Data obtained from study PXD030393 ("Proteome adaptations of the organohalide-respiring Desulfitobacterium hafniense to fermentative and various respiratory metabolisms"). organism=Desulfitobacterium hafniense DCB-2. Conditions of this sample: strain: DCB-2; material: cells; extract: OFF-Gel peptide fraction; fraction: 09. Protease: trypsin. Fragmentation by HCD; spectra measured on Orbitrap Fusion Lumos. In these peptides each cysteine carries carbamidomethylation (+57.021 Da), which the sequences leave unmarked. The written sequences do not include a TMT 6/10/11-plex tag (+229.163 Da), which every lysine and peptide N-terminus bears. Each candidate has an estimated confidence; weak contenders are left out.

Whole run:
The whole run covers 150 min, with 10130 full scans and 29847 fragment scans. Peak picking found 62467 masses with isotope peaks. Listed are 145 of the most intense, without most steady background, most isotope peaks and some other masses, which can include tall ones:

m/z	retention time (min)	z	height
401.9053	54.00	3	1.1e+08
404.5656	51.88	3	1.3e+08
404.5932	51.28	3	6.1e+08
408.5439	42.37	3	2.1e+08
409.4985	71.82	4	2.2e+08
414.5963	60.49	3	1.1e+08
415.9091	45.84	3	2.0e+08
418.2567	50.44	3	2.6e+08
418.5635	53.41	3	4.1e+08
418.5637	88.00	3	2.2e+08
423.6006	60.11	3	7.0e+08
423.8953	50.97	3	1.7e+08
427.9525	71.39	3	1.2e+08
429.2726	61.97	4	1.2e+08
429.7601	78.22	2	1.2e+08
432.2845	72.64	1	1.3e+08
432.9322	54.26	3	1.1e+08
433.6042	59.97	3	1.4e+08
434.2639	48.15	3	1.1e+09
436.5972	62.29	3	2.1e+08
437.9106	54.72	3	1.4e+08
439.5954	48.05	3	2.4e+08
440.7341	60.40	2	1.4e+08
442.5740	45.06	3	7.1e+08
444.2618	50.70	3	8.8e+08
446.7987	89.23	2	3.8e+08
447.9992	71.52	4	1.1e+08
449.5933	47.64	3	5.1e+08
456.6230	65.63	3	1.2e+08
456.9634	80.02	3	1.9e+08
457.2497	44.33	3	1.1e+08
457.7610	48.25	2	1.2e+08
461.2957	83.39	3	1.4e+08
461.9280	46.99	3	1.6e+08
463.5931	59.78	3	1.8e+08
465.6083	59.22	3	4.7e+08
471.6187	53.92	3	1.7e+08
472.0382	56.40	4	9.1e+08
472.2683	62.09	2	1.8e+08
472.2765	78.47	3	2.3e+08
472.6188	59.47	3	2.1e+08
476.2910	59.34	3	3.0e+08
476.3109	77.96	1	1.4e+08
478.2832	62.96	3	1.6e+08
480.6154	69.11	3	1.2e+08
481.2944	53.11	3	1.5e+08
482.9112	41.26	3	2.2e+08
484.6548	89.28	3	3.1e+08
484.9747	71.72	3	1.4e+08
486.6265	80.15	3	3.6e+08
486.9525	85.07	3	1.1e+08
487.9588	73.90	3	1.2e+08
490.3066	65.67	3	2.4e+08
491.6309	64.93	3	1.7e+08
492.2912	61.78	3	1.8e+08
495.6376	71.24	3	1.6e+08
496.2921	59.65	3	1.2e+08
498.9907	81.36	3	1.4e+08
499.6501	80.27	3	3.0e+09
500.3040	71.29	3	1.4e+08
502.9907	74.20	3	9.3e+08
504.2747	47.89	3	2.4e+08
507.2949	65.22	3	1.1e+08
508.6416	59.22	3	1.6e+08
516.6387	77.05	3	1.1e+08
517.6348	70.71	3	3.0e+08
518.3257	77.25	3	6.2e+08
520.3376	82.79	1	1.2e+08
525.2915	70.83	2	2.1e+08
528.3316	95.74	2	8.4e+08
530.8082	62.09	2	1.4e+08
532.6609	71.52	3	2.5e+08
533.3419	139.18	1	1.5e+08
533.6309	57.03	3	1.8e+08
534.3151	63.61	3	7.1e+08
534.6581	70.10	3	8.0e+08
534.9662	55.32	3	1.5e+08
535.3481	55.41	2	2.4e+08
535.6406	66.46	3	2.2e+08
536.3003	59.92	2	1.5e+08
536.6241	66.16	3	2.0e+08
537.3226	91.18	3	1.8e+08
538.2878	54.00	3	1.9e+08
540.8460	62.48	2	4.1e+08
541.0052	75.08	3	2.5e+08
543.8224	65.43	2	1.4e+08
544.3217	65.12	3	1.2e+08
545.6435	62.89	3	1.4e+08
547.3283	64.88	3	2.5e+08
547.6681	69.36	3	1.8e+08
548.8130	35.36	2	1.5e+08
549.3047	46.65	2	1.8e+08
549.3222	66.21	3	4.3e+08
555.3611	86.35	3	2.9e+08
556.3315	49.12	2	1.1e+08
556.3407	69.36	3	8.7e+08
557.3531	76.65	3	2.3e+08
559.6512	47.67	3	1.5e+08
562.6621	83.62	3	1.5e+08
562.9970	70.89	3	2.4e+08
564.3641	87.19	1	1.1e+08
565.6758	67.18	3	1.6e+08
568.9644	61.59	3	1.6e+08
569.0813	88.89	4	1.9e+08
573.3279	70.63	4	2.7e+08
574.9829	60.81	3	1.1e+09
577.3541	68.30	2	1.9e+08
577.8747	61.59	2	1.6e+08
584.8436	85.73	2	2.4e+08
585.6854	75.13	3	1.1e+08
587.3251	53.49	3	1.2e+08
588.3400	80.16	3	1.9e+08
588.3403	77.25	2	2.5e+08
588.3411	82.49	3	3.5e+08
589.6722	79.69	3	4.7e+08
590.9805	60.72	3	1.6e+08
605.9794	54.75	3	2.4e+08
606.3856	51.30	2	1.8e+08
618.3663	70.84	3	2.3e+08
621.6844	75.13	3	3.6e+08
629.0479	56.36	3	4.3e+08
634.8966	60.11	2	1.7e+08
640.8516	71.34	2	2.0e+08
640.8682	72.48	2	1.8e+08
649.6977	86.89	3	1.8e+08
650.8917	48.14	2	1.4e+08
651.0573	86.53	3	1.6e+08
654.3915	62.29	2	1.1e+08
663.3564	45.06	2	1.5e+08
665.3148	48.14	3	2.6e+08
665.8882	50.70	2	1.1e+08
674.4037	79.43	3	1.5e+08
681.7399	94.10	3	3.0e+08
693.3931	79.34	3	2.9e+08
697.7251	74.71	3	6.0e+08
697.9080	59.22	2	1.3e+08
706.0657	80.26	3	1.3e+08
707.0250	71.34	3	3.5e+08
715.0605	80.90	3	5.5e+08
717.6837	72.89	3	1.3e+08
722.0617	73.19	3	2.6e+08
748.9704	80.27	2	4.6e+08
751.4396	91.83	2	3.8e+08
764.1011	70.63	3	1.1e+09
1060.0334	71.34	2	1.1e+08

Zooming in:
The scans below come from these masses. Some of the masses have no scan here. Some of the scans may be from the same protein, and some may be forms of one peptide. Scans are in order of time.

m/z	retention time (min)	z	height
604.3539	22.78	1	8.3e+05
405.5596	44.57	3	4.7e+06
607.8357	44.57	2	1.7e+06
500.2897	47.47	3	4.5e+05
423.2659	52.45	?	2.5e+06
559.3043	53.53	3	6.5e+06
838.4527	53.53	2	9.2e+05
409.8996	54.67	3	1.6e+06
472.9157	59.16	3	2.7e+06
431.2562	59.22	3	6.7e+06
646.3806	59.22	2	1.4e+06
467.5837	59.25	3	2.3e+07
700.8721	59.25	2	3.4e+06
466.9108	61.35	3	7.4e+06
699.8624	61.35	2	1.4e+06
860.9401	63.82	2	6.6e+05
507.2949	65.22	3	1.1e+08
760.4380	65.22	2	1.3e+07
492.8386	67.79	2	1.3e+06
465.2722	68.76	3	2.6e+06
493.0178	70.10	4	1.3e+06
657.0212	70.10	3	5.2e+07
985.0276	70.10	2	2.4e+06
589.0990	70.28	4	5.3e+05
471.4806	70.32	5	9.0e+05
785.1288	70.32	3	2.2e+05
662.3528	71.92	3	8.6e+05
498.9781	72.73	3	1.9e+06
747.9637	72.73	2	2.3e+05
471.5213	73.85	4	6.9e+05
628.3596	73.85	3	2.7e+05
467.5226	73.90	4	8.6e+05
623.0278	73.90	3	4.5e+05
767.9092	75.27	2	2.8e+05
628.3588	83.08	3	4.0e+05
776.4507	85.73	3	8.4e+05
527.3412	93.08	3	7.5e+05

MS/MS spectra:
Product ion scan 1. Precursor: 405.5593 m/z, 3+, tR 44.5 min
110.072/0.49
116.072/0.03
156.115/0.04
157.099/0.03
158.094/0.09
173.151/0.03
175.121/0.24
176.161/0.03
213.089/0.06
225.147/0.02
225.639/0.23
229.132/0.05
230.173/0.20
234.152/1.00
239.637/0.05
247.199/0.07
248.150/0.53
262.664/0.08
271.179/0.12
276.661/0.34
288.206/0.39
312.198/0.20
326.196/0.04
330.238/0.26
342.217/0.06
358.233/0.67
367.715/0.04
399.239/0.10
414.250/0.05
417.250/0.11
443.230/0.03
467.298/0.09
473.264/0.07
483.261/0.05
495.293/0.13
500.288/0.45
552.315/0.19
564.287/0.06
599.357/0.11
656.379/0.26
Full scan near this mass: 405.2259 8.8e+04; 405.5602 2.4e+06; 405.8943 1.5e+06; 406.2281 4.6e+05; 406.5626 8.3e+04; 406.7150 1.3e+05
Proposed sequence: QHGVM(ox)ELR (firm, 99%)
Source protein: ATP-dependent DNA helicase RecG (Dhaf_3834, B8FS62)
Annotation: 110.07 immonium H; 157.10 int GV; 158.09 y1-NH3; 175.12 y1; 230.17 whole tag; 239.64 b2-NH3^2+; 248.15 b2^2+; 271.18 y2-NH3; 276.66 b3^2+; 288.21 y2; 326.20 b4^2+; 330.24 a1; 358.23 b1; 399.24 y3-H2O; 417.25 y3; 467.30 a2; 495.29 b2; 500.29 y4-CH4SO; 552.32 b3; 564.29 y4; 599.36 y5-CH4SO; 656.38 y6-CH4SO

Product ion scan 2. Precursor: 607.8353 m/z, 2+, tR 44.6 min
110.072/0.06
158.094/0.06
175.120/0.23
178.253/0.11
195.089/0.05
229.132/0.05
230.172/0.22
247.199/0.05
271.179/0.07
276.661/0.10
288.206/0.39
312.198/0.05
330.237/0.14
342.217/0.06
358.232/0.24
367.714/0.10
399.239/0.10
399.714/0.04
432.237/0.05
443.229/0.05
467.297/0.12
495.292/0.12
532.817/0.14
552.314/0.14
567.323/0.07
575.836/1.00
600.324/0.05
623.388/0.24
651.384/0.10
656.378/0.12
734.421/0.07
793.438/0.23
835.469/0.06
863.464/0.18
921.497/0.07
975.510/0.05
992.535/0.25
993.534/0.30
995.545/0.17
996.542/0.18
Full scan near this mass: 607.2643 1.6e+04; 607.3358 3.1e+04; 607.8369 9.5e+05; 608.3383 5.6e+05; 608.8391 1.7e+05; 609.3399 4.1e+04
Same neutral mass as scan 1, at another charge and at about the same time. The peaks in common include that scan's b1, b2, b3, y1 and y2.
Proposed sequence: QHGVM(ox)ELR (firm, 99%)
Source protein: ATP-dependent DNA helicase RecG (Dhaf_3834, B8FS62)
Annotation: 110.07 immonium H; 158.09 y1-NH3; 175.12 y1; 230.17 whole tag; 271.18 y2-NH3; 288.21 y2; 330.24 a1; 358.23 b1; 399.24 y3-H2O; 399.71 b5^2+; 467.30 a2; 495.29 b2; 552.31 b3; 575.84 prec-CH4SO^2+; 623.39 a4; 651.38 b4; 656.38 y6-CH4SO; 734.42 b5-CH4SO; 793.44 y7-CH4SO; 863.46 b6-CH4SO

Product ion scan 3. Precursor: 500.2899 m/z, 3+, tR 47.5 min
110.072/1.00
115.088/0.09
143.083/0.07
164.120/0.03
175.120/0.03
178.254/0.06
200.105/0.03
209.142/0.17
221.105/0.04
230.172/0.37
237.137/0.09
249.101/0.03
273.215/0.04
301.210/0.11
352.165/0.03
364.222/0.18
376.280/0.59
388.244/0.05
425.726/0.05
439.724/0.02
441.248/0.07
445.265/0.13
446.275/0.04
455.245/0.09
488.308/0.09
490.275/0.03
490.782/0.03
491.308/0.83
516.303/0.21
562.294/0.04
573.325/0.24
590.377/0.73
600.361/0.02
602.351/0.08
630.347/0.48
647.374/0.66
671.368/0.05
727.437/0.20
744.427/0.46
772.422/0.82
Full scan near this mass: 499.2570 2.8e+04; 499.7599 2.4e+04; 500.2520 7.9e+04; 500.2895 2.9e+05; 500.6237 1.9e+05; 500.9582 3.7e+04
Proposed sequence: unassigned

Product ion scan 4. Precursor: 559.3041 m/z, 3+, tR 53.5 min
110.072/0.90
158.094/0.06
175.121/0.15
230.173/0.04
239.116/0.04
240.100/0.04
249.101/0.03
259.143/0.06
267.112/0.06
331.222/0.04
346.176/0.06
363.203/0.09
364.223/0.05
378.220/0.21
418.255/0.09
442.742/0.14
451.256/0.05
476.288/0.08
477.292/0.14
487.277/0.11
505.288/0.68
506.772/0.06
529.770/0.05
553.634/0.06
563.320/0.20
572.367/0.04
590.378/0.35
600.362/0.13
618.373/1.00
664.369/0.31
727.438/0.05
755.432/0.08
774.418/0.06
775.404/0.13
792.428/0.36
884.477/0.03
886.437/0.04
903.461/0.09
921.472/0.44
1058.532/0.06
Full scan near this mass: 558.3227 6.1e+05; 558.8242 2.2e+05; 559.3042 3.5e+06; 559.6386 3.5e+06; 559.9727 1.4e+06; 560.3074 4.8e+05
Proposed sequence: TSSLHEQTSLSTR (firm, 99%)
Source protein: Putative transcriptional regulator, PucR family (Dhaf_0789, B8FWW7)
Annotation: 110.07 immonium H; 158.09 y1-NH3; 175.12 y1; 230.17 whole tag; 239.12 int HE-CO; 249.10 int HE-H2O; 259.14 y2-NH3; 267.11 int HE; 331.22 b1; 346.18 y3-NH3; 363.20 y3; 378.22 b5^2+; 418.26 b2; 442.74 b6^2+; 476.29 y4; 477.29 a3; 487.28 b3-H2O; 505.29 b3; 506.77 b7^2+; 529.77 y9^2+; 553.63 prec-NH3^3+; 563.32 y5; 590.38 a4; 600.36 b4-H2O; 618.37 b4; 664.37 y6; 727.44 a5; 755.43 b5; 774.42 y7-H2O; 775.40 y7-NH3; 792.43 y7; 884.48 b6; 903.46 y8-H2O; 921.47 y8; 1058.53 y9

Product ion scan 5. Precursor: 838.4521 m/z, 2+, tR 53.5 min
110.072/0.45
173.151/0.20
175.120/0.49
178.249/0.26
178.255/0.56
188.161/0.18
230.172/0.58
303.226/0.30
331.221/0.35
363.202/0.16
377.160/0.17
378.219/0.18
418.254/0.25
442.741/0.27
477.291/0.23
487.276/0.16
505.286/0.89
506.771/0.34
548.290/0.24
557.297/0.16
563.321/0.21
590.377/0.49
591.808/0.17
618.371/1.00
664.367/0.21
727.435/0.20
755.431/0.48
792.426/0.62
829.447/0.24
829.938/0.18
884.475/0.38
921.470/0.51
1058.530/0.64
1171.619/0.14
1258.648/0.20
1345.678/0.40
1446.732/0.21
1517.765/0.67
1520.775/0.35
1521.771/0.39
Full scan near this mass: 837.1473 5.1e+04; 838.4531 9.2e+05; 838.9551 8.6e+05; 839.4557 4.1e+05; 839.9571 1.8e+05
The same neutral mass as scan 4, in a different charge state and at about the same time. The peaks in common include scan 4's b7^2+, y1, y3, y5, y6, y7, y8 and y9.
Proposed sequence: TSSLHEQTSLSTR (firm, 99%)
Source protein: Putative transcriptional regulator, PucR family (Dhaf_0789, B8FWW7)
Annotation: 110.07 immonium H; 175.12 y1; 230.17 whole tag; 303.23 a1; 331.22 b1; 363.20 y3; 418.25 b2; 442.74 b6^2+; 477.29 a3; 487.28 b3-H2O; 505.29 b3; 506.77 b7^2+; 548.29 b8-H2O^2+; 557.30 b8^2+; 563.32 y5; 590.38 a4; 591.81 b9-H2O^2+; 618.37 b4; 664.37 y6; 727.44 a5; 755.43 b5; 792.43 y7; 829.45 prec-H2O^2+; 829.94 prec-NH3^2+; 884.48 b6; 921.47 y8; 1058.53 y9; 1171.62 y10; 1258.65 y11; 1345.68 y12

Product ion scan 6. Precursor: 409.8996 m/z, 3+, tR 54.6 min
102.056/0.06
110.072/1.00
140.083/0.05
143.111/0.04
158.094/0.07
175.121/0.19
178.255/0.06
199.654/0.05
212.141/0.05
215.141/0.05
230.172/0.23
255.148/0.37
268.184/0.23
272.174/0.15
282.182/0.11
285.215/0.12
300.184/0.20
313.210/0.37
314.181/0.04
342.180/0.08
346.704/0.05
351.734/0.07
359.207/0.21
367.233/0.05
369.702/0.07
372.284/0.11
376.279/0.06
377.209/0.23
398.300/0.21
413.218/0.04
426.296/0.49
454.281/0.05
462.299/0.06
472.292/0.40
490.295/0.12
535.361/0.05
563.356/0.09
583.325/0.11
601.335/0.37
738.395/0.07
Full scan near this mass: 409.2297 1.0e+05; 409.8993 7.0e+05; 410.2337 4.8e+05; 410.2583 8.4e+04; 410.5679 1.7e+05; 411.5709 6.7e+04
Proposed sequence: M(ox)IHELSPR (firm, 99%)
Source protein: GAF modulated sigma54 specific transcriptional regulator, Fis family (Dhaf_3148, B8G1B8)
Annotation: 102.06 immonium E; 110.07 immonium H; 158.09 y1-NH3; 175.12 y1; 230.17 whole tag; 255.15 y2-NH3; 272.17 y2; 314.18 b3^2+; 342.18 y3-NH3; 359.21 y3; 369.70 y6^2+; 377.21 b1; 426.30 b2-CH4SO; 454.28 y4-H2O; 462.30 a2; 472.29 y4; 490.30 b2; 563.36 b3-CH4SO; 583.33 y5-H2O; 601.34 y5; 738.40 y6

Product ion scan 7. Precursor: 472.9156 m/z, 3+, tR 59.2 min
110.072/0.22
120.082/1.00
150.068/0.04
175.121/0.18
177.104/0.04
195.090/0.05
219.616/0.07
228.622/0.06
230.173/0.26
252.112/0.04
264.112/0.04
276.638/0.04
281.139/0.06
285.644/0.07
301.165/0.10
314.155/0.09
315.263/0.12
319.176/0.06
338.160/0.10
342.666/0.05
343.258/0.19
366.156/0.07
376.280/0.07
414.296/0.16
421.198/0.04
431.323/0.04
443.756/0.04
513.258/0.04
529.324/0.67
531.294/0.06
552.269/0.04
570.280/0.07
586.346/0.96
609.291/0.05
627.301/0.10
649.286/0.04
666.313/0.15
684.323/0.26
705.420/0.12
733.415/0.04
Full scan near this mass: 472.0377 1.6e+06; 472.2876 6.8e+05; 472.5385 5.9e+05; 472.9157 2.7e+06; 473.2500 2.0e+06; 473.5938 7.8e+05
Proposed sequence: IADGFGGGGH(ox)QR (tentative, 45%)
Source protein: Phosphoesterase RecJ domain protein (Dhaf_3674, B8FR04), if the peptide is right
Annotation: 110.07 immonium H; 120.08 immonium F; 175.12 y1; 228.62 y3^2+; 230.17 whole tag; 285.64 y5^2+; 314.16 y6^2+; 315.26 a1; 342.67 y7^2+; 343.26 b1; 414.30 b2; 513.26 y4; 529.32 b3; 570.28 y5; 586.35 b4; 627.30 y6; 684.32 y7; 705.42 a5; 733.42 b5

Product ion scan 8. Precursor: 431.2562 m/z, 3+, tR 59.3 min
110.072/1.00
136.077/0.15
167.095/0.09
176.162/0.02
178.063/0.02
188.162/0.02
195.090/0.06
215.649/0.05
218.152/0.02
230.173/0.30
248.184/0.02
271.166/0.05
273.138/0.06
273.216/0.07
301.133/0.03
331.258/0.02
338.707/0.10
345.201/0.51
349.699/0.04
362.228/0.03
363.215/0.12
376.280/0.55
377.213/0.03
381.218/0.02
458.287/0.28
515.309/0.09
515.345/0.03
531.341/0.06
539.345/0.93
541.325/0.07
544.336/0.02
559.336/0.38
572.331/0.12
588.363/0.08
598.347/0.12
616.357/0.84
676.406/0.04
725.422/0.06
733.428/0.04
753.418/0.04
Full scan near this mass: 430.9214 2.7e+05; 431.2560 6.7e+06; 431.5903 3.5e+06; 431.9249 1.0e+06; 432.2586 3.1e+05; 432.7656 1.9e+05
Proposed sequence: DITGHYK (firm, 99%)
Source protein: ATP-dependent DNA helicase RecG (Dhaf_3834, B8FS62)
Annotation: 110.07 immonium H; 136.08 immonium Y; 167.10 int GH-CO; 195.09 int GH; 230.17 whole tag; 273.14 int HY-CO; 301.13 int HY; 338.71 y3^2+; 345.20 b1; 376.28 y1; 377.21 b5^2+; 458.29 b2; 531.34 a3; 539.35 y2; 541.33 b3-H2O; 559.34 b3; 588.36 a4; 598.35 b4-H2O; 616.36 b4; 676.41 y3; 725.42 a5; 733.43 y4; 753.42 b5

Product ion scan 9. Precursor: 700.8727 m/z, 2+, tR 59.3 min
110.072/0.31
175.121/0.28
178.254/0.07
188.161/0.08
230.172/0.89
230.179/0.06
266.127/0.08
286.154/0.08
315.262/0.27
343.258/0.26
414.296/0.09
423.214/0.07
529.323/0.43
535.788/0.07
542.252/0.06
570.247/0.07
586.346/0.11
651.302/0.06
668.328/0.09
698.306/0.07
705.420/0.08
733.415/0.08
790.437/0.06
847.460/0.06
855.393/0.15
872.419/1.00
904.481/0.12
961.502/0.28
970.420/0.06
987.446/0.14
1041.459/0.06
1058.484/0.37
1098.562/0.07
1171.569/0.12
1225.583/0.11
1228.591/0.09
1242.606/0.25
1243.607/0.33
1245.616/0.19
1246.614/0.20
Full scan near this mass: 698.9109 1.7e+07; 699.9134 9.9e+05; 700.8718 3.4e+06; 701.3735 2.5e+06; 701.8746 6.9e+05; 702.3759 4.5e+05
Proposed sequence: IADGFGGGGHQR (firm, 99%)
Source protein: Phosphoesterase RecJ domain protein (Dhaf_3674, B8FR04)
Annotation: 110.07 immonium H; 175.12 y1; 230.17 whole tag; 266.13 int HQ; 286.15 y2-NH3; 315.26 a1; 343.26 b1; 414.30 b2; 423.21 y3-NH3; 529.32 b3; 586.35 b4; 651.30 y7-NH3; 668.33 y7; 705.42 a5; 733.42 b5; 790.44 b6; 847.46 b7; 855.39 y9-NH3; 872.42 y9; 904.48 b8; 961.50 b9; 970.42 y10-NH3; 987.45 y10; 1041.46 y11-NH3; 1058.48 y11; 1098.56 b10

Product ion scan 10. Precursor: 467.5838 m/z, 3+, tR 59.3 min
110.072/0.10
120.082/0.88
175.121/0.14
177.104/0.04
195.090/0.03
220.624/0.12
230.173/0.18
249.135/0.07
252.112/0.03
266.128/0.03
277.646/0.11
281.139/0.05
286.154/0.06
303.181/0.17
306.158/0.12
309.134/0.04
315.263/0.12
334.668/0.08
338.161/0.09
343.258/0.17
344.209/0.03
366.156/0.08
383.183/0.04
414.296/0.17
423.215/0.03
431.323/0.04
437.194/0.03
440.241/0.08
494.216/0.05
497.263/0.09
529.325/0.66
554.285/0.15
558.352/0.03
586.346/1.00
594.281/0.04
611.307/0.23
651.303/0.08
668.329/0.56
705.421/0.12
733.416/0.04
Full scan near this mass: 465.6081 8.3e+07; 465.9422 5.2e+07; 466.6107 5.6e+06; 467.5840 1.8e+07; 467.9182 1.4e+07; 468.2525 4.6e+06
The same neutral mass as scan 9, at another charge and at about the same time. Recurring here: that scan's b1, b2, b3, b4, b5, y1 and y7.
Proposed sequence: IADGFGGGGHQR (firm, 99%)
Source protein: Phosphoesterase RecJ domain protein (Dhaf_3674, B8FR04)
Annotation: 110.07 immonium H; 120.08 immonium F; 175.12 y1; 195.09 int GH; 220.62 y3^2+; 230.17 whole tag; 249.14 y4^2+; 252.11 int GGH; 266.13 int HQ; 277.65 y5^2+; 286.15 y2-NH3; 303.18 y2; 306.16 y6^2+; 309.13 int GGGH; 315.26 a1; 334.67 y7^2+; 343.26 b1; 414.30 b2; 423.22 y3-NH3; 440.24 y3; 497.26 y4; 529.33 b3; 554.29 y5; 558.35 a4; 586.35 b4; 594.28 y6-NH3; 611.31 y6; 651.30 y7-NH3; 668.33 y7; 705.42 a5; 733.42 b5

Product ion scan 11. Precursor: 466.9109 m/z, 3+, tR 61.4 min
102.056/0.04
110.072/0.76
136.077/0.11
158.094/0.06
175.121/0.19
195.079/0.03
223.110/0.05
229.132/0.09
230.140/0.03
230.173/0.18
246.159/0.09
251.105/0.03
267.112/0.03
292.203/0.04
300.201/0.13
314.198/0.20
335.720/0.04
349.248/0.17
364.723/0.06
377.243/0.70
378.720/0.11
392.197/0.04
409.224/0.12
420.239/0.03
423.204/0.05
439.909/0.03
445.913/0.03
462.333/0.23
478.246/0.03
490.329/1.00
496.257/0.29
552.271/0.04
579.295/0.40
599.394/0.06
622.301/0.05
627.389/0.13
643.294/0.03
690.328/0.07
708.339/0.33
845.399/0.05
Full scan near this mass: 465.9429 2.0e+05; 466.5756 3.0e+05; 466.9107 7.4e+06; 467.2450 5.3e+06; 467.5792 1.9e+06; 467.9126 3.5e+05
Proposed sequence: FIHEM(ox)SYAR (firm, 99%)
Source protein: CRISPR-associated exonuclease Cas4 (Dhaf_3932, B8FSF9)
Annotation: 102.06 immonium E; 110.07 immonium H; 136.08 immonium Y; 158.09 y1-NH3; 175.12 y1; 223.11 int SY-CO; 229.13 y2-NH3; 230.17 whole tag; 246.16 y2; 251.11 int SY; 267.11 int HE; 314.20 b3^2+; 349.25 a1; 377.24 b1; 378.72 b4^2+; 392.20 y3-NH3; 409.22 y3; 462.33 a2; 478.25 y4-H2O; 490.33 b2; 496.26 y4; 579.30 y5-CH4SO; 599.39 a3; 627.39 b3; 643.29 y5; 708.34 y6-CH4SO; 845.40 y7-CH4SO

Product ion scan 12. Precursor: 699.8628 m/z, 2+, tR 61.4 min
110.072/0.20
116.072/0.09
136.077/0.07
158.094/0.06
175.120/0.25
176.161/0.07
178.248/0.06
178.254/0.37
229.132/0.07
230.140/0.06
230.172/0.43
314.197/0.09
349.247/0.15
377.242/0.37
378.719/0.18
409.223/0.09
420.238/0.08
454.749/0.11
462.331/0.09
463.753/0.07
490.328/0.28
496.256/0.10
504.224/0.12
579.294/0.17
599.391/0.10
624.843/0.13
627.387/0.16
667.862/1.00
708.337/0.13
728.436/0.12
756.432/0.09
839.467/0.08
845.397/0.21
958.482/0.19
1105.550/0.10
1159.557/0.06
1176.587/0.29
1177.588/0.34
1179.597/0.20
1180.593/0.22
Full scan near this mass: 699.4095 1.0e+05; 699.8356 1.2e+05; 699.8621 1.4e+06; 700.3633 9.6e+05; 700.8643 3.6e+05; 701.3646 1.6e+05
Same neutral mass as scan 11, at another charge and at about the same time. Recurring here: scan 11's b1, b2, b3, b4^2+, y1, y3 and y4.
Proposed sequence: FIHEM(ox)SYAR (firm, 99%)
Source protein: CRISPR-associated exonuclease Cas4 (Dhaf_3932, B8FSF9)
Annotation: 110.07 immonium H; 136.08 immonium Y; 158.09 y1-NH3; 175.12 y1; 229.13 y2-NH3; 230.17 whole tag; 349.25 a1; 377.24 b1; 378.72 b4^2+; 409.22 y3; 462.33 a2; 490.33 b2; 496.26 y4; 579.29 y5-CH4SO; 599.39 a3; 627.39 b3; 667.86 prec-CH4SO^2+; 708.34 y6-CH4SO; 728.44 a4; 756.43 b4; 839.47 b5-CH4SO; 845.40 y7-CH4SO; 958.48 y8-CH4SO

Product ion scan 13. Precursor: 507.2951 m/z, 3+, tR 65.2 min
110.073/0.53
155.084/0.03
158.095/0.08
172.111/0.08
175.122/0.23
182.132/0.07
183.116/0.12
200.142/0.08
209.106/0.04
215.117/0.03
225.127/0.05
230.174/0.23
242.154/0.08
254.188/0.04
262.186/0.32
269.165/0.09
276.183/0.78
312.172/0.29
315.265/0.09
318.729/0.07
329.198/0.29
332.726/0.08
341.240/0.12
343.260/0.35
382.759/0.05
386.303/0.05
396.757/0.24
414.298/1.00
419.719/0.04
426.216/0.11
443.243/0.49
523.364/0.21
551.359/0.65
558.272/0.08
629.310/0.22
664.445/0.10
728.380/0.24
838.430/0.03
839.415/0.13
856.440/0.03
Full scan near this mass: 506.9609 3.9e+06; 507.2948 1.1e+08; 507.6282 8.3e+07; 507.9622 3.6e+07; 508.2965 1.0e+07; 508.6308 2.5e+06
Proposed sequence: IAHIQVADNPGR (firm, 99%)
Source protein: Hydroxypyruvate isomerase (Dhaf_1174, B8G117)
Annotation: 110.07 immonium H; 155.08 int PG; 158.10 y1-NH3; 175.12 y1; 209.11 int AH; 215.12 y2-NH3; 230.17 whole tag; 242.15 int IQ; 276.18 b3^2+; 312.17 y3-NH3; 315.27 a1; 329.20 y3; 332.73 b4^2+; 343.26 b1; 386.30 a2; 396.76 b5^2+; 414.30 b2; 419.72 y8-H2O^2+; 426.22 y4-NH3; 443.24 y4; 523.36 a3; 551.36 b3; 558.27 y5; 629.31 y6; 664.45 b4; 728.38 y7; 838.43 y8-H2O; 839.42 y8-NH3; 856.44 y8

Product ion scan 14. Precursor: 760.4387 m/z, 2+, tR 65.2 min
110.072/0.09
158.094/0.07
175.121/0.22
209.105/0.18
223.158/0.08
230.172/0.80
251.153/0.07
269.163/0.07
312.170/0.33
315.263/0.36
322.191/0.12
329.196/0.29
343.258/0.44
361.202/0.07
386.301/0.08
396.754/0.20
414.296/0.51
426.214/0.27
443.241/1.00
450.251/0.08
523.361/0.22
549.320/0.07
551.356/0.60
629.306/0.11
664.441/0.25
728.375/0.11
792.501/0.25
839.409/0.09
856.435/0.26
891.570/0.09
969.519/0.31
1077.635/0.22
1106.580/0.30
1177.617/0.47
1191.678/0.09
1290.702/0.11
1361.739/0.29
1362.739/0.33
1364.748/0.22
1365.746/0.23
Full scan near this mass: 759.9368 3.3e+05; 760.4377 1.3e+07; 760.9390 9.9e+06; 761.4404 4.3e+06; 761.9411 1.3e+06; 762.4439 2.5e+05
The same neutral mass as scan 13, in a different charge state and at about the same time. Recurring here: scan 13's b3, b4, y1, y3, y4, y6, y7 and y8.
Proposed sequence: IAHIQVADNPGR (firm, 99%)
Source protein: Hydroxypyruvate isomerase (Dhaf_1174, B8G117)
Annotation: 110.07 immonium H; 158.09 y1-NH3; 175.12 y1; 209.11 int AH; 223.16 int HI-CO; 230.17 whole tag; 251.15 int HI; 312.17 y3-NH3; 315.26 a1; 322.19 int AHI; 329.20 y3; 343.26 b1; 386.30 a2; 414.30 b2; 426.21 y4-NH3; 443.24 y4; 450.25 int AHIQ; 523.36 a3; 551.36 b3; 629.31 y6; 664.44 b4; 728.38 y7; 792.50 b5; 839.41 y8-NH3; 856.44 y8; 891.57 b6; 969.52 y9; 1077.64 b8; 1106.58 y10; 1177.62 y11; 1191.68 b9

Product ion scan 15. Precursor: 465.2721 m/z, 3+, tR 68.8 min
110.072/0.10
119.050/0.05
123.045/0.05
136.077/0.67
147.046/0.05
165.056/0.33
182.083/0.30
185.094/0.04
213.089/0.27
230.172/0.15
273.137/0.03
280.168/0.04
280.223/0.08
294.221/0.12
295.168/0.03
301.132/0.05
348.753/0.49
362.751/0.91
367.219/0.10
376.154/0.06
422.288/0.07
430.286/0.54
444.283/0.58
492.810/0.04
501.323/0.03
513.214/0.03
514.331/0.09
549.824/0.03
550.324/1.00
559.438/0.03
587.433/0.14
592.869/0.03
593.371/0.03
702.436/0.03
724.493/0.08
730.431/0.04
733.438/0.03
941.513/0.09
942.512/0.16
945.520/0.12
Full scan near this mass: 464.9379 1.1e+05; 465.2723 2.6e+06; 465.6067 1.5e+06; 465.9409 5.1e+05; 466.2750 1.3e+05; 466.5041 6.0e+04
Proposed sequence: KHYPDLY (firm, 99%)
Source protein: Delta-aminolevulinic acid dehydratase (Dhaf_3351, B8G2L9)
Annotation: 110.07 immonium H; 136.08 immonium Y; 182.08 y1; 185.09 int PD-CO; 213.09 int PD; 230.17 whole tag; 273.14 int HY-CO; 294.22 b1^2+; 295.17 y2; 301.13 int HY; 362.75 b2^2+; 376.15 int YPD; 444.28 b3^2+; 492.81 b4^2+; 513.21 int HYPD; 550.32 b5^2+; 559.44 a1; 587.43 b1; 724.49 b2

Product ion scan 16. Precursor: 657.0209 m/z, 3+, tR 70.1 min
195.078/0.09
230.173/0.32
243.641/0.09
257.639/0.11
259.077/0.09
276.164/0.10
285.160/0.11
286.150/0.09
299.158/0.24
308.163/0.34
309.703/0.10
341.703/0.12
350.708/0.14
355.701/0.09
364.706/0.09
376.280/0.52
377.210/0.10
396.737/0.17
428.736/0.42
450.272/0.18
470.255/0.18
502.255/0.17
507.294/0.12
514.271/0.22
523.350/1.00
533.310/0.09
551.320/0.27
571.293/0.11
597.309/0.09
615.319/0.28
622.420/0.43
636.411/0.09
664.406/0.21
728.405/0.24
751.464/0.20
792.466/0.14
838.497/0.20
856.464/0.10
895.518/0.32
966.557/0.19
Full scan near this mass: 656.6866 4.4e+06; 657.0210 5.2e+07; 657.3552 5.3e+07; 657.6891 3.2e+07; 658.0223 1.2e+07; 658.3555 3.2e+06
Proposed sequence: M(ox)HTIQM(ox)AGSEVFK (firm, 99%)
Source protein: Beta-ketoacyl-[acyl-carrier-protein] synthase III (fabH, B8FRS6)
Annotation: 230.17 whole tag; 257.64 b2^2+; 299.16 b3-H2O^2+; 308.16 b3^2+; 355.70 b4-H2O^2+; 364.71 b4^2+; 376.28 y1; 377.21 b1; 428.74 b5^2+; 450.27 b2-CH4SO; 502.26 b6^2+; 514.27 b2; 523.35 y2; 551.32 b3-CH4SO; 597.31 b3-H2O; 615.32 b3; 622.42 y3; 664.41 b4-CH4SO; 728.41 b4; 751.46 y4; 792.47 b5-CH4SO; 838.50 y5; 856.46 b5; 895.52 y6; 966.56 y7

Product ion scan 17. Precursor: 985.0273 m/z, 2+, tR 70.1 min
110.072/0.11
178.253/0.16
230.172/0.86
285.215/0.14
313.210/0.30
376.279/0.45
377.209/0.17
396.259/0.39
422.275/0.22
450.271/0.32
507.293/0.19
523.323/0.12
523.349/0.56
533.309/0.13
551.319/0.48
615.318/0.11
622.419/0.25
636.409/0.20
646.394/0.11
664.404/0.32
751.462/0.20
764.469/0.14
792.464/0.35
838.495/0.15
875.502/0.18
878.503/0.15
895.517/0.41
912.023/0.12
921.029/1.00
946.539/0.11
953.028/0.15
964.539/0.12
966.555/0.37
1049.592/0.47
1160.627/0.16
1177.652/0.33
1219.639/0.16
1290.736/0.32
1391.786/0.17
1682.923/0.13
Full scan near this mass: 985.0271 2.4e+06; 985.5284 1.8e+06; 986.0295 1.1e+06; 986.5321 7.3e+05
The same neutral mass as scan 16, in a different charge state and at about the same time. Shared peaks include scan 16's b3, y1, y2, y3, y4, y5, y6 and y7.
Proposed sequence: M(ox)HTIQM(ox)AGSEVFK (firm, 99%)
Source protein: Beta-ketoacyl-[acyl-carrier-protein] synthase III (fabH, B8FRS6)
Annotation: 110.07 immonium H; 230.17 whole tag; 376.28 y1; 377.21 b1; 450.27 b2-CH4SO; 523.35 y2; 551.32 b3-CH4SO; 615.32 b3; 622.42 y3; 664.40 b4-CH4SO; 751.46 y4; 792.46 b5-CH4SO; 838.50 y5; 895.52 y6; 953.03 prec-CH4SO^2+; 966.56 y7; 1049.59 y8-CH4SO; 1177.65 y9-CH4SO; 1290.74 y10-CH4SO; 1391.79 y11-CH4SO

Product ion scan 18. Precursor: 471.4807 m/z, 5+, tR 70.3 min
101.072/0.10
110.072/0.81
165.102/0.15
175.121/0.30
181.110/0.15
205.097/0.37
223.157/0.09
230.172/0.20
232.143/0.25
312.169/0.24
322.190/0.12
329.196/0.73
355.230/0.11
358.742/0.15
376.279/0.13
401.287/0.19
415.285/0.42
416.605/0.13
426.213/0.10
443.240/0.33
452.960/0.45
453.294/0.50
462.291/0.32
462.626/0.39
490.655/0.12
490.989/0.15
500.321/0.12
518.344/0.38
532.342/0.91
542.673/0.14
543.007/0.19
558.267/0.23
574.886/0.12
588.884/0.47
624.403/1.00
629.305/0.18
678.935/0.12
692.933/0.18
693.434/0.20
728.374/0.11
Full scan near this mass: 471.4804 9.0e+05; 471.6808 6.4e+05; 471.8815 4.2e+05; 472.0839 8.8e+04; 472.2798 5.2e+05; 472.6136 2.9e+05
Relative to scan 13, the neutral mass is about 833.50 Da heavier. Recurring here: scan 13's y1, y3, y4, y5, y6 and y7. Moved by the same mass, divided by the ion's charge: scan 13's b3^2+ to 692.93 (b8^2+ here).
Proposed sequence: EKLPHIAHIQVADNPGR (firm, 99%)
Source protein: Hydroxypyruvate isomerase (Dhaf_1174, B8G117)
Annotation: 101.07 immonium Q; 110.07 immonium H; 165.10 y3^2+; 175.12 y1; 230.17 whole tag; 232.14 y2; 312.17 y3-NH3; 322.19 int HIA; 329.20 y3; 355.23 b5^3+; 358.74 b2^2+; 415.29 b3^2+; 416.61 b7^3+; 426.21 y4-NH3; 443.24 y4; 462.29 b8^3+; 462.63 b8^3+ isotope; 532.34 b5^2+; 542.67 b10^3+; 543.01 b10^3+ isotope; 558.27 y5; 588.88 b6^2+; 624.40 b7^2+; 629.31 y6; 692.93 b8^2+; 693.43 b8^2+ isotope; 728.37 y7

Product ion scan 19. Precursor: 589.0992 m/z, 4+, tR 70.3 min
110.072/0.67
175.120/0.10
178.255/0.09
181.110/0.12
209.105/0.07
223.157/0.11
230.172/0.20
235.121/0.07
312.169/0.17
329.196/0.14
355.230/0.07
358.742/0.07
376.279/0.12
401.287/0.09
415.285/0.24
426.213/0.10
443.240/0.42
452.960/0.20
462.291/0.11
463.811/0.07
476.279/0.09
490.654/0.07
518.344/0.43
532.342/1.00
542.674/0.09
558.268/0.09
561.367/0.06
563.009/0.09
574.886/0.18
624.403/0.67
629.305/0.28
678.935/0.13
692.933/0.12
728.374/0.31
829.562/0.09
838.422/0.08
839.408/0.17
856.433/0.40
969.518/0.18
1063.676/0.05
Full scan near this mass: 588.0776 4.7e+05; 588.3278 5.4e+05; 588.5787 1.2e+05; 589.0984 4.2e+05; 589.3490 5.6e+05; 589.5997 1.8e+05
The same neutral mass as scan 18, in a different charge state and at about the same time. The peaks in common include that scan's b8^3+, b10^3+, y1, y3, y4, y5, y6 and y7.
Proposed sequence: EKLPHIAHIQVADNPGR (firm, 99%)
Source protein: Hydroxypyruvate isomerase (Dhaf_1174, B8G117)
Annotation: 110.07 immonium H; 175.12 y1; 181.11 int AH-CO; 209.11 int AH; 230.17 whole tag; 235.12 int PH; 312.17 y3-NH3; 329.20 y3; 355.23 b5^3+; 358.74 b2^2+; 415.29 b3^2+; 426.21 y4-NH3; 443.24 y4; 462.29 b8^3+; 463.81 b4^2+; 532.34 b5^2+; 542.67 b10^3+; 558.27 y5; 624.40 b7^2+; 629.31 y6; 692.93 b8^2+; 728.37 y7; 829.56 b3; 838.42 y8-H2O; 839.41 y8-NH3; 856.43 y8; 969.52 y9; 1063.68 b5

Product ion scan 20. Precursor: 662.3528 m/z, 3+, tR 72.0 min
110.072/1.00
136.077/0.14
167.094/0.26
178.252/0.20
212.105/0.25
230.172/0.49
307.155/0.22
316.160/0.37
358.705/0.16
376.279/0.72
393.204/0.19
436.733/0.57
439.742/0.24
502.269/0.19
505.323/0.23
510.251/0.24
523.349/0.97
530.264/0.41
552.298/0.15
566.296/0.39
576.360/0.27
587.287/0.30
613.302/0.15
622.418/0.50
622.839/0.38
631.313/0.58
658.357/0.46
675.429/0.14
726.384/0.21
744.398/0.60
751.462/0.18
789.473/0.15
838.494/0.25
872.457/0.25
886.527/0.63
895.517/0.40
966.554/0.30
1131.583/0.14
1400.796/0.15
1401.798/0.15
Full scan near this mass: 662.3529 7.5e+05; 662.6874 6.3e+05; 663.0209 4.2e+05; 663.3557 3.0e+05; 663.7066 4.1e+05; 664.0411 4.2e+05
Relative to scan 16, the neutral mass is about 16.00 Da heavier. Recurring here: that scan's y1, y2, y3, y4, y5, y6 and y7. Moved by the same mass, divided by the ion's charge: that scan's b1 to 393.20, b2 to 530.26, b3 to 631.31, b3^2+ to 316.16, b4 to 744.40.
Proposed sequence: M(diox)HTIQM(ox)AGSEVFK (good, 90%)
Source protein: Beta-ketoacyl-[acyl-carrier-protein] synthase III (fabH, B8FRS6)
Annotation: 110.07 immonium H; 230.17 whole tag; 307.16 b3-H2O^2+; 316.16 b3^2+; 376.28 y1; 393.20 b1; 436.73 b5^2+; 502.27 a2; 510.25 b6^2+; 523.35 y2; 530.26 b2; 613.30 b3-H2O; 622.42 y3; 631.31 b3; 726.38 b4-H2O; 744.40 b4; 751.46 y4; 838.49 y5; 872.46 b5; 895.52 y6; 966.55 y7

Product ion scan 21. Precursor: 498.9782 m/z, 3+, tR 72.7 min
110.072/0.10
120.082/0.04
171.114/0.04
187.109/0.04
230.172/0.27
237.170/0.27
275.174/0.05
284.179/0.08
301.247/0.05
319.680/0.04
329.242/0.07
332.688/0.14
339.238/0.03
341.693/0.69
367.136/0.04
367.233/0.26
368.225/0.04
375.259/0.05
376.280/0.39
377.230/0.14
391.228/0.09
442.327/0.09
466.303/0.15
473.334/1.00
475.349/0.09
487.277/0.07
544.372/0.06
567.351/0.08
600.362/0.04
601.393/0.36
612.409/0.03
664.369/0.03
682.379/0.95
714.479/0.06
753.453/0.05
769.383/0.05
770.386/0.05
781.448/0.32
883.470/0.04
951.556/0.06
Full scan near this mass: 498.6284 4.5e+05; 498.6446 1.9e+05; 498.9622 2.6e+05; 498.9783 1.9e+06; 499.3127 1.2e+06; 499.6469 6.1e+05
Proposed sequence: HVTDVLGAPK (firm, 99%)
Source protein: GAF modulated sigma54 specific transcriptional regulator, Fis family (Dhaf_3148, B8G1B8)
Annotation: 110.07 immonium H; 171.11 int LG; 230.17 whole tag; 237.17 y2^2+; 275.17 b3-H2O^2+; 284.18 b3^2+; 332.69 b4-H2O^2+; 339.24 a1; 341.69 b4^2+; 367.23 b1; 376.28 y1; 391.23 b5^2+; 466.30 b2; 473.33 y2; 544.37 y3; 567.35 b3; 601.39 y4; 664.37 b4-H2O; 682.38 b4; 714.48 y5; 753.45 a5; 781.45 b5; 951.56 b7

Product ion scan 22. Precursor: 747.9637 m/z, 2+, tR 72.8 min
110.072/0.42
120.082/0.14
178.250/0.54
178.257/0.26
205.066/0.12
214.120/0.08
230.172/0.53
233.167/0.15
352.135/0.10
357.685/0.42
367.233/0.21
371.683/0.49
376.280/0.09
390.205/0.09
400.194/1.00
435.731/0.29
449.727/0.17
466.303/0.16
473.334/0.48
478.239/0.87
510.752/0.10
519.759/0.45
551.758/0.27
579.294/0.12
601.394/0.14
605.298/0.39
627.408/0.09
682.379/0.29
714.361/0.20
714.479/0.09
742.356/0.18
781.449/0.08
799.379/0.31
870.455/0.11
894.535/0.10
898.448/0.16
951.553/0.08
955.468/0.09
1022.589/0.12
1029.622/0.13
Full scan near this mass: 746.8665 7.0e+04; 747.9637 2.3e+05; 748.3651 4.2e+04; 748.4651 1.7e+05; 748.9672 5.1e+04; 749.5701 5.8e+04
Same neutral mass as scan 21, in a different charge state and at about the same time. The peaks in common include that scan's b2, b4, b5, b7, y1, y2, y4 and y5.
Proposed sequence: HVTDVLGAPK (firm, 99%)
Source protein: GAF modulated sigma54 specific transcriptional regulator, Fis family (Dhaf_3148, B8G1B8)
Annotation: 110.07 immonium H; 230.17 whole tag; 367.23 b1; 376.28 y1; 466.30 b2; 473.33 y2; 601.39 y4; 682.38 b4; 714.48 y5; 781.45 b5; 894.54 b6; 951.55 b7; 1022.59 b8; 1029.62 y8

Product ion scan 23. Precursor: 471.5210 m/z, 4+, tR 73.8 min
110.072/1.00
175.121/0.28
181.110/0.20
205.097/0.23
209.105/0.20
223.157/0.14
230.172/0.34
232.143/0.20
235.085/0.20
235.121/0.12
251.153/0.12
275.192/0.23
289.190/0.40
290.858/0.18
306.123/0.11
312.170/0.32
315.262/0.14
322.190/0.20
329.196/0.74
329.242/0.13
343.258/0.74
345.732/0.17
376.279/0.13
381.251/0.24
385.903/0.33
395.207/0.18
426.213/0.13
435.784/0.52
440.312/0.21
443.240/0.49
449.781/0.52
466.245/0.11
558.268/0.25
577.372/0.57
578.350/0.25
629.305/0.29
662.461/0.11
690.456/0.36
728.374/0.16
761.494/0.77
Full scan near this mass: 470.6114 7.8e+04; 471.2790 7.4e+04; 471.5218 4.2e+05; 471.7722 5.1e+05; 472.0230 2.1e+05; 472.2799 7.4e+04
Proposed sequence: unknown

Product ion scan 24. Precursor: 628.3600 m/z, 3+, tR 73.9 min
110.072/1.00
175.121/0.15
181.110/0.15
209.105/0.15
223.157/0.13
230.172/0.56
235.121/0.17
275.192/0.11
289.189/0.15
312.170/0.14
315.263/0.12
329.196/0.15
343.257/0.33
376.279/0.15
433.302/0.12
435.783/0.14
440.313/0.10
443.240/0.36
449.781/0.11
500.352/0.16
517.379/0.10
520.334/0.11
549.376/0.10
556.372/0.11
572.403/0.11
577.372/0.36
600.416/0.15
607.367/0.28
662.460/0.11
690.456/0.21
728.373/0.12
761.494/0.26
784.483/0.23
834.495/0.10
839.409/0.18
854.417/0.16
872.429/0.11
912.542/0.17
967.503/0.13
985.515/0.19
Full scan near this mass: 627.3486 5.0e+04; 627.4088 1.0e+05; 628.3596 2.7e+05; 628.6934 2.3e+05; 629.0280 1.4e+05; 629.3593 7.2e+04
Proposed sequence: no peptide assigned

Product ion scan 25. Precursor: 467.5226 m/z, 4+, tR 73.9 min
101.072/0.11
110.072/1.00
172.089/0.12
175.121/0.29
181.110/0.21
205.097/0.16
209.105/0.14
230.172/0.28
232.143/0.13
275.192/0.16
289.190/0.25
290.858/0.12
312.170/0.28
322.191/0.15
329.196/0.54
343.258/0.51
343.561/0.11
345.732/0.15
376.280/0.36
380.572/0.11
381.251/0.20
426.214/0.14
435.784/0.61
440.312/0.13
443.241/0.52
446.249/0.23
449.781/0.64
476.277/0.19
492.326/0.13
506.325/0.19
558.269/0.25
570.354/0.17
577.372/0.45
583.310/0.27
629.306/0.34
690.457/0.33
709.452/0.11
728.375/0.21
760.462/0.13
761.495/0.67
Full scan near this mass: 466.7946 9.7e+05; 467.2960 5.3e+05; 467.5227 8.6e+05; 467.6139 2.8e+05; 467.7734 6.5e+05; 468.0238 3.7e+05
Compared with scan 13, this peptide measures about 347.20 Da heavier. Recurring here: scan 13's b1, y1, y3, y4, y5, y6 and y7. Moved by the same mass, divided by the ion's charge: scan 13's b2 to 761.50 (b5 here), b3^2+ to 449.78 (b6^2+ here), b4^2+ to 506.33 (b7^2+ here), b5^2+ to 570.35 (b8^2+ here).
Proposed sequence: LPHIAHIQVADNPGR (firm, 99%)
Source protein: Hydroxypyruvate isomerase (Dhaf_1174, B8G117)
Annotation: 101.07 immonium Q; 110.07 immonium H; 175.12 y1; 181.11 int AH-CO; 209.11 int AH; 230.17 whole tag; 232.14 y2; 289.19 b3^2+; 312.17 y3-NH3; 322.19 int HIA; 329.20 y3; 343.26 b1; 345.73 b4^2+; 380.57 b8^3+; 381.25 b5^2+; 426.21 y4-NH3; 440.31 b2; 443.24 y4; 449.78 b6^2+; 506.33 b7^2+; 558.27 y5; 570.35 b8^2+; 577.37 b3; 629.31 y6; 690.46 b4; 728.38 y7; 761.50 b5

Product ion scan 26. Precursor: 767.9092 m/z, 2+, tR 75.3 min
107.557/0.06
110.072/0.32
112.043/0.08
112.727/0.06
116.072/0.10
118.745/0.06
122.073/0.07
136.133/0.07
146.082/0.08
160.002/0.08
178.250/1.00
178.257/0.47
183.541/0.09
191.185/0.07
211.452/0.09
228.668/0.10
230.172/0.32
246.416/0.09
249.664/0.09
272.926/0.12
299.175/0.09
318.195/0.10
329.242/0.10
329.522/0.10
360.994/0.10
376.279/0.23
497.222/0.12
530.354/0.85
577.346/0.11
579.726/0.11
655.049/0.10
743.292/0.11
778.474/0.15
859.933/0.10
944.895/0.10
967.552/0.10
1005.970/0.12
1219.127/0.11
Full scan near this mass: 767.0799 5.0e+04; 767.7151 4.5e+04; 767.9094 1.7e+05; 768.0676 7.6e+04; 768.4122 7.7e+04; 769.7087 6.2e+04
Proposed sequence: unidentified

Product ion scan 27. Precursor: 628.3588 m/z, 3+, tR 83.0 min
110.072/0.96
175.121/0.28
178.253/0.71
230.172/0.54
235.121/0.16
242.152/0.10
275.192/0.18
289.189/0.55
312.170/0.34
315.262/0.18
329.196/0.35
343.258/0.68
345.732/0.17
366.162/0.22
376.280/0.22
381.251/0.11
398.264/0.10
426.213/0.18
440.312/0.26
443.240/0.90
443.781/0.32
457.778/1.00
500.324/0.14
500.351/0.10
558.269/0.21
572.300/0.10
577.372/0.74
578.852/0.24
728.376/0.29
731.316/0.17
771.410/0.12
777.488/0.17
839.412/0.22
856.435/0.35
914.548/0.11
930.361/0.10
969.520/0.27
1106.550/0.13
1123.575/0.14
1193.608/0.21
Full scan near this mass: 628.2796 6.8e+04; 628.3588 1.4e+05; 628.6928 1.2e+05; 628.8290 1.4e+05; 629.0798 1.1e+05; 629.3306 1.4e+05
Compared with scan 25, the neutral mass is about 15.99 Da heavier. The peaks in common include scan 25's b3^2+, b4^2+, b5^2+, y1, y3, y4, y5 and y7. Moved by the same mass, divided by the ion's charge: that scan's b6^2+ to 457.78.
Proposed sequence: LPHIAH(ox)IQVADNPGR (fair, 70%)
Source protein: Hydroxypyruvate isomerase (Dhaf_1174, B8G117), if the peptide is right
Annotation: 110.07 immonium H; 175.12 y1; 230.17 whole tag; 235.12 int PH; 242.15 int IQ; 289.19 b3^2+; 312.17 y3-NH3; 315.26 a1; 329.20 y3; 343.26 b1; 345.73 b4^2+; 381.25 b5^2+; 426.21 y4-NH3; 440.31 b2; 443.24 y4; 457.78 b6^2+; 558.27 y5; 572.30 int PHIAH(ox); 577.37 b3; 728.38 y7; 839.41 y8-NH3; 856.44 y8; 914.55 b6; 969.52 y9; 1193.61 y11

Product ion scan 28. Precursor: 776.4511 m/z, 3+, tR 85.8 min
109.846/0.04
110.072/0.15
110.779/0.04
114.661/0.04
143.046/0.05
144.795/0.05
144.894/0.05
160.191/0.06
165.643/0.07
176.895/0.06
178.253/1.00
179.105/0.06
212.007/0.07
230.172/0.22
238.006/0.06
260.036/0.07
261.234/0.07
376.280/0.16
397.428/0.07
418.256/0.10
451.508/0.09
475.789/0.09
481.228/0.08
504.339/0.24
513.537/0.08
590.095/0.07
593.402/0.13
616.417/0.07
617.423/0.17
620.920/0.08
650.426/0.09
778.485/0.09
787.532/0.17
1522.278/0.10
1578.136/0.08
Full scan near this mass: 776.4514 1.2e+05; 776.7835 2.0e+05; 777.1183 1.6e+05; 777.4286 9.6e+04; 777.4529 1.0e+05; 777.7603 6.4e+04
Proposed sequence: ILHGQTAM(ox)SENIGLLQK (firm, 99%)
Source protein: Uncharacterized protein (Dhaf_1084, B8FZS0)
Annotation: 110.07 immonium H; 230.17 whole tag; 376.28 y1; 475.79 b7^2+; 504.34 y2; 593.40 b3; 617.42 y3; 650.43 b4; 778.49 b5; 787.53 y5

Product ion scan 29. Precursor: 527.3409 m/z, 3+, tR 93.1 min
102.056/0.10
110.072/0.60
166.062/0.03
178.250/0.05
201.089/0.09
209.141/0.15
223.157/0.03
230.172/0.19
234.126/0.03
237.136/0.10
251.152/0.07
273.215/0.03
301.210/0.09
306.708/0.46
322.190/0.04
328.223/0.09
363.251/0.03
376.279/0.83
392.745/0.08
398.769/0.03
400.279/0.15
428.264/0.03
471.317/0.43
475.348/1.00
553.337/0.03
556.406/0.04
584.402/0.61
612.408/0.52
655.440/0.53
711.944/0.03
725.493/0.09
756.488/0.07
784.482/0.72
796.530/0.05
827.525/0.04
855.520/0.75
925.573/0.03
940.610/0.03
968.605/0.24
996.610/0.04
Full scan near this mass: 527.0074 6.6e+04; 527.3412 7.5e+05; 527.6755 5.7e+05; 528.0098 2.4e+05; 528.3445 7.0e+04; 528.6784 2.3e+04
Proposed sequence: AVALAQ(deam)ALHVK (firm, 99%)
Source protein: Hydroxypyruvate isomerase (Dhaf_1174, B8G117)
Annotation: 110.07 immonium H; 201.09 int AQ(deam); 209.14 int HV-CO; 223.16 int LH-CO; 230.17 whole tag; 237.14 int HV; 251.15 int LH; 273.22 a1; 301.21 b1; 306.71 y3^2+; 322.19 int ALH; 363.25 y4^2+; 376.28 y1; 398.77 y5^2+; 400.28 b2; 471.32 b3; 475.35 y2; 553.34 b9^2+; 556.41 a4; 584.40 b4; 612.41 y3; 655.44 b5; 725.49 y4; 756.49 a6; 784.48 b6; 796.53 y5; 827.53 a7; 855.52 b7; 925.57 y6; 940.61 a8; 968.61 b8; 996.61 y7

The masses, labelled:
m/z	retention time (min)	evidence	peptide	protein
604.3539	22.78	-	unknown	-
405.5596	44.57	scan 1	QHGVM(ox)ELR	ATP-dependent DNA helicase RecG (B8FS62)
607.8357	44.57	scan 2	QHGVM(ox)ELR	ATP-dependent DNA helicase RecG (B8FS62)
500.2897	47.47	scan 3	unknown	-
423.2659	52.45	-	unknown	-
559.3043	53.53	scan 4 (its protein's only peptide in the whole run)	TSSLHEQTSLSTR	Putative transcriptional regulator, PucR family (B8FWW7) (rests on one peptide)
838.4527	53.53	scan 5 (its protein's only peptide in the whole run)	TSSLHEQTSLSTR	Putative transcriptional regulator, PucR family (B8FWW7) (rests on one peptide)
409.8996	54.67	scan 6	M(ox)IHELSPR	GAF modulated sigma54 specific transcriptional regulator, Fis family (B8G1B8)
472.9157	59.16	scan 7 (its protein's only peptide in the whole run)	IADGFGGGGH(ox)QR (only a guess)	Phosphoesterase RecJ domain protein (B8FR04), if the peptide is right (rests on one peptide)
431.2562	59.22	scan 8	DITGHYK	ATP-dependent DNA helicase RecG (B8FS62)
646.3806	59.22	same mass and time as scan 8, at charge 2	DITGHYK	ATP-dependent DNA helicase RecG (B8FS62)
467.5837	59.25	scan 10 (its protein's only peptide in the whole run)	IADGFGGGGHQR	Phosphoesterase RecJ domain protein (B8FR04) (rests on one peptide)
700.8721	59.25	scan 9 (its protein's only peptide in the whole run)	IADGFGGGGHQR	Phosphoesterase RecJ domain protein (B8FR04) (rests on one peptide)
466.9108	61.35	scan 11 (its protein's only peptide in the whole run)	FIHEM(ox)SYAR	CRISPR-associated exonuclease Cas4 (B8FSF9) (rests on one peptide)
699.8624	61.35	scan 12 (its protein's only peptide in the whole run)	FIHEM(ox)SYAR	CRISPR-associated exonuclease Cas4 (B8FSF9) (rests on one peptide)
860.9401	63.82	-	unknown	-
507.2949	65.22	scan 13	IAHIQVADNPGR	Hydroxypyruvate isomerase (B8G117)
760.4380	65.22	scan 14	IAHIQVADNPGR	Hydroxypyruvate isomerase (B8G117)
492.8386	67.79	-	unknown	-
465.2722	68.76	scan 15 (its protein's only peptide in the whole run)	KHYPDLY	Delta-aminolevulinic acid dehydratase (B8G2L9) (rests on one peptide)
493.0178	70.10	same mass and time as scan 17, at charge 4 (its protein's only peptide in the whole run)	M(ox)HTIQM(ox)AGSEVFK	fabH (rests on one peptide)
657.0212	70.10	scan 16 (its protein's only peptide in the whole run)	M(ox)HTIQM(ox)AGSEVFK	fabH (rests on one peptide)
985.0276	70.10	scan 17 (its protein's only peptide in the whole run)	M(ox)HTIQM(ox)AGSEVFK	fabH (rests on one peptide)
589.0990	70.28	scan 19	EKLPHIAHIQVADNPGR	Hydroxypyruvate isomerase (B8G117)
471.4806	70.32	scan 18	EKLPHIAHIQVADNPGR	Hydroxypyruvate isomerase (B8G117)
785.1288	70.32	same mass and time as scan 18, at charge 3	EKLPHIAHIQVADNPGR	Hydroxypyruvate isomerase (B8G117)
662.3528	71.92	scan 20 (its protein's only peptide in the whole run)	M(diox)HTIQM(ox)AGSEVFK	fabH (rests on one peptide)
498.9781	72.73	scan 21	HVTDVLGAPK	GAF modulated sigma54 specific transcriptional regulator, Fis family (B8G1B8)
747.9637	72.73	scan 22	HVTDVLGAPK	GAF modulated sigma54 specific transcriptional regulator, Fis family (B8G1B8)
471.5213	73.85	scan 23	unknown	-
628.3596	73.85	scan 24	unknown	-
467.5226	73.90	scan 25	LPHIAHIQVADNPGR	Hydroxypyruvate isomerase (B8G117)
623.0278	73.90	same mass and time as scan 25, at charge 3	LPHIAHIQVADNPGR	Hydroxypyruvate isomerase (B8G117)
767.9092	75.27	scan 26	unknown	-
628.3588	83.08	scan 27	LPHIAH(ox)IQVADNPGR (uncertain)	Hydroxypyruvate isomerase (B8G117), if the peptide is right
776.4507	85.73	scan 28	ILHGQTAM(ox)SENIGLLQK	Uncharacterized protein (B8FZS0)
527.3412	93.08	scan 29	AVALAQ(deam)ALHVK	Hydroxypyruvate isomerase (B8G117)

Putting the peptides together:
- Scans 1, 2 and 8: 2 peptides of ATP-dependent DNA helicase RecG (Dhaf_3834, B8FS62). These scans cover residues 59-65 and 751-758 of its 805 residues.
- Scans 6, 21 and 22: 2 peptides of GAF modulated sigma54 specific transcriptional regulator, Fis family (Dhaf_3148, B8G1B8). These scans cover residues 255-264 and 359-366 of its 628 residues.
- Scans 13, 14, 18, 19, 25 and 29: 4 peptides of Hydroxypyruvate isomerase (Dhaf_1174, B8G117). These scans cover residues 94-104 and 199-215 of its 262 residues. Scan 27 may belong here too.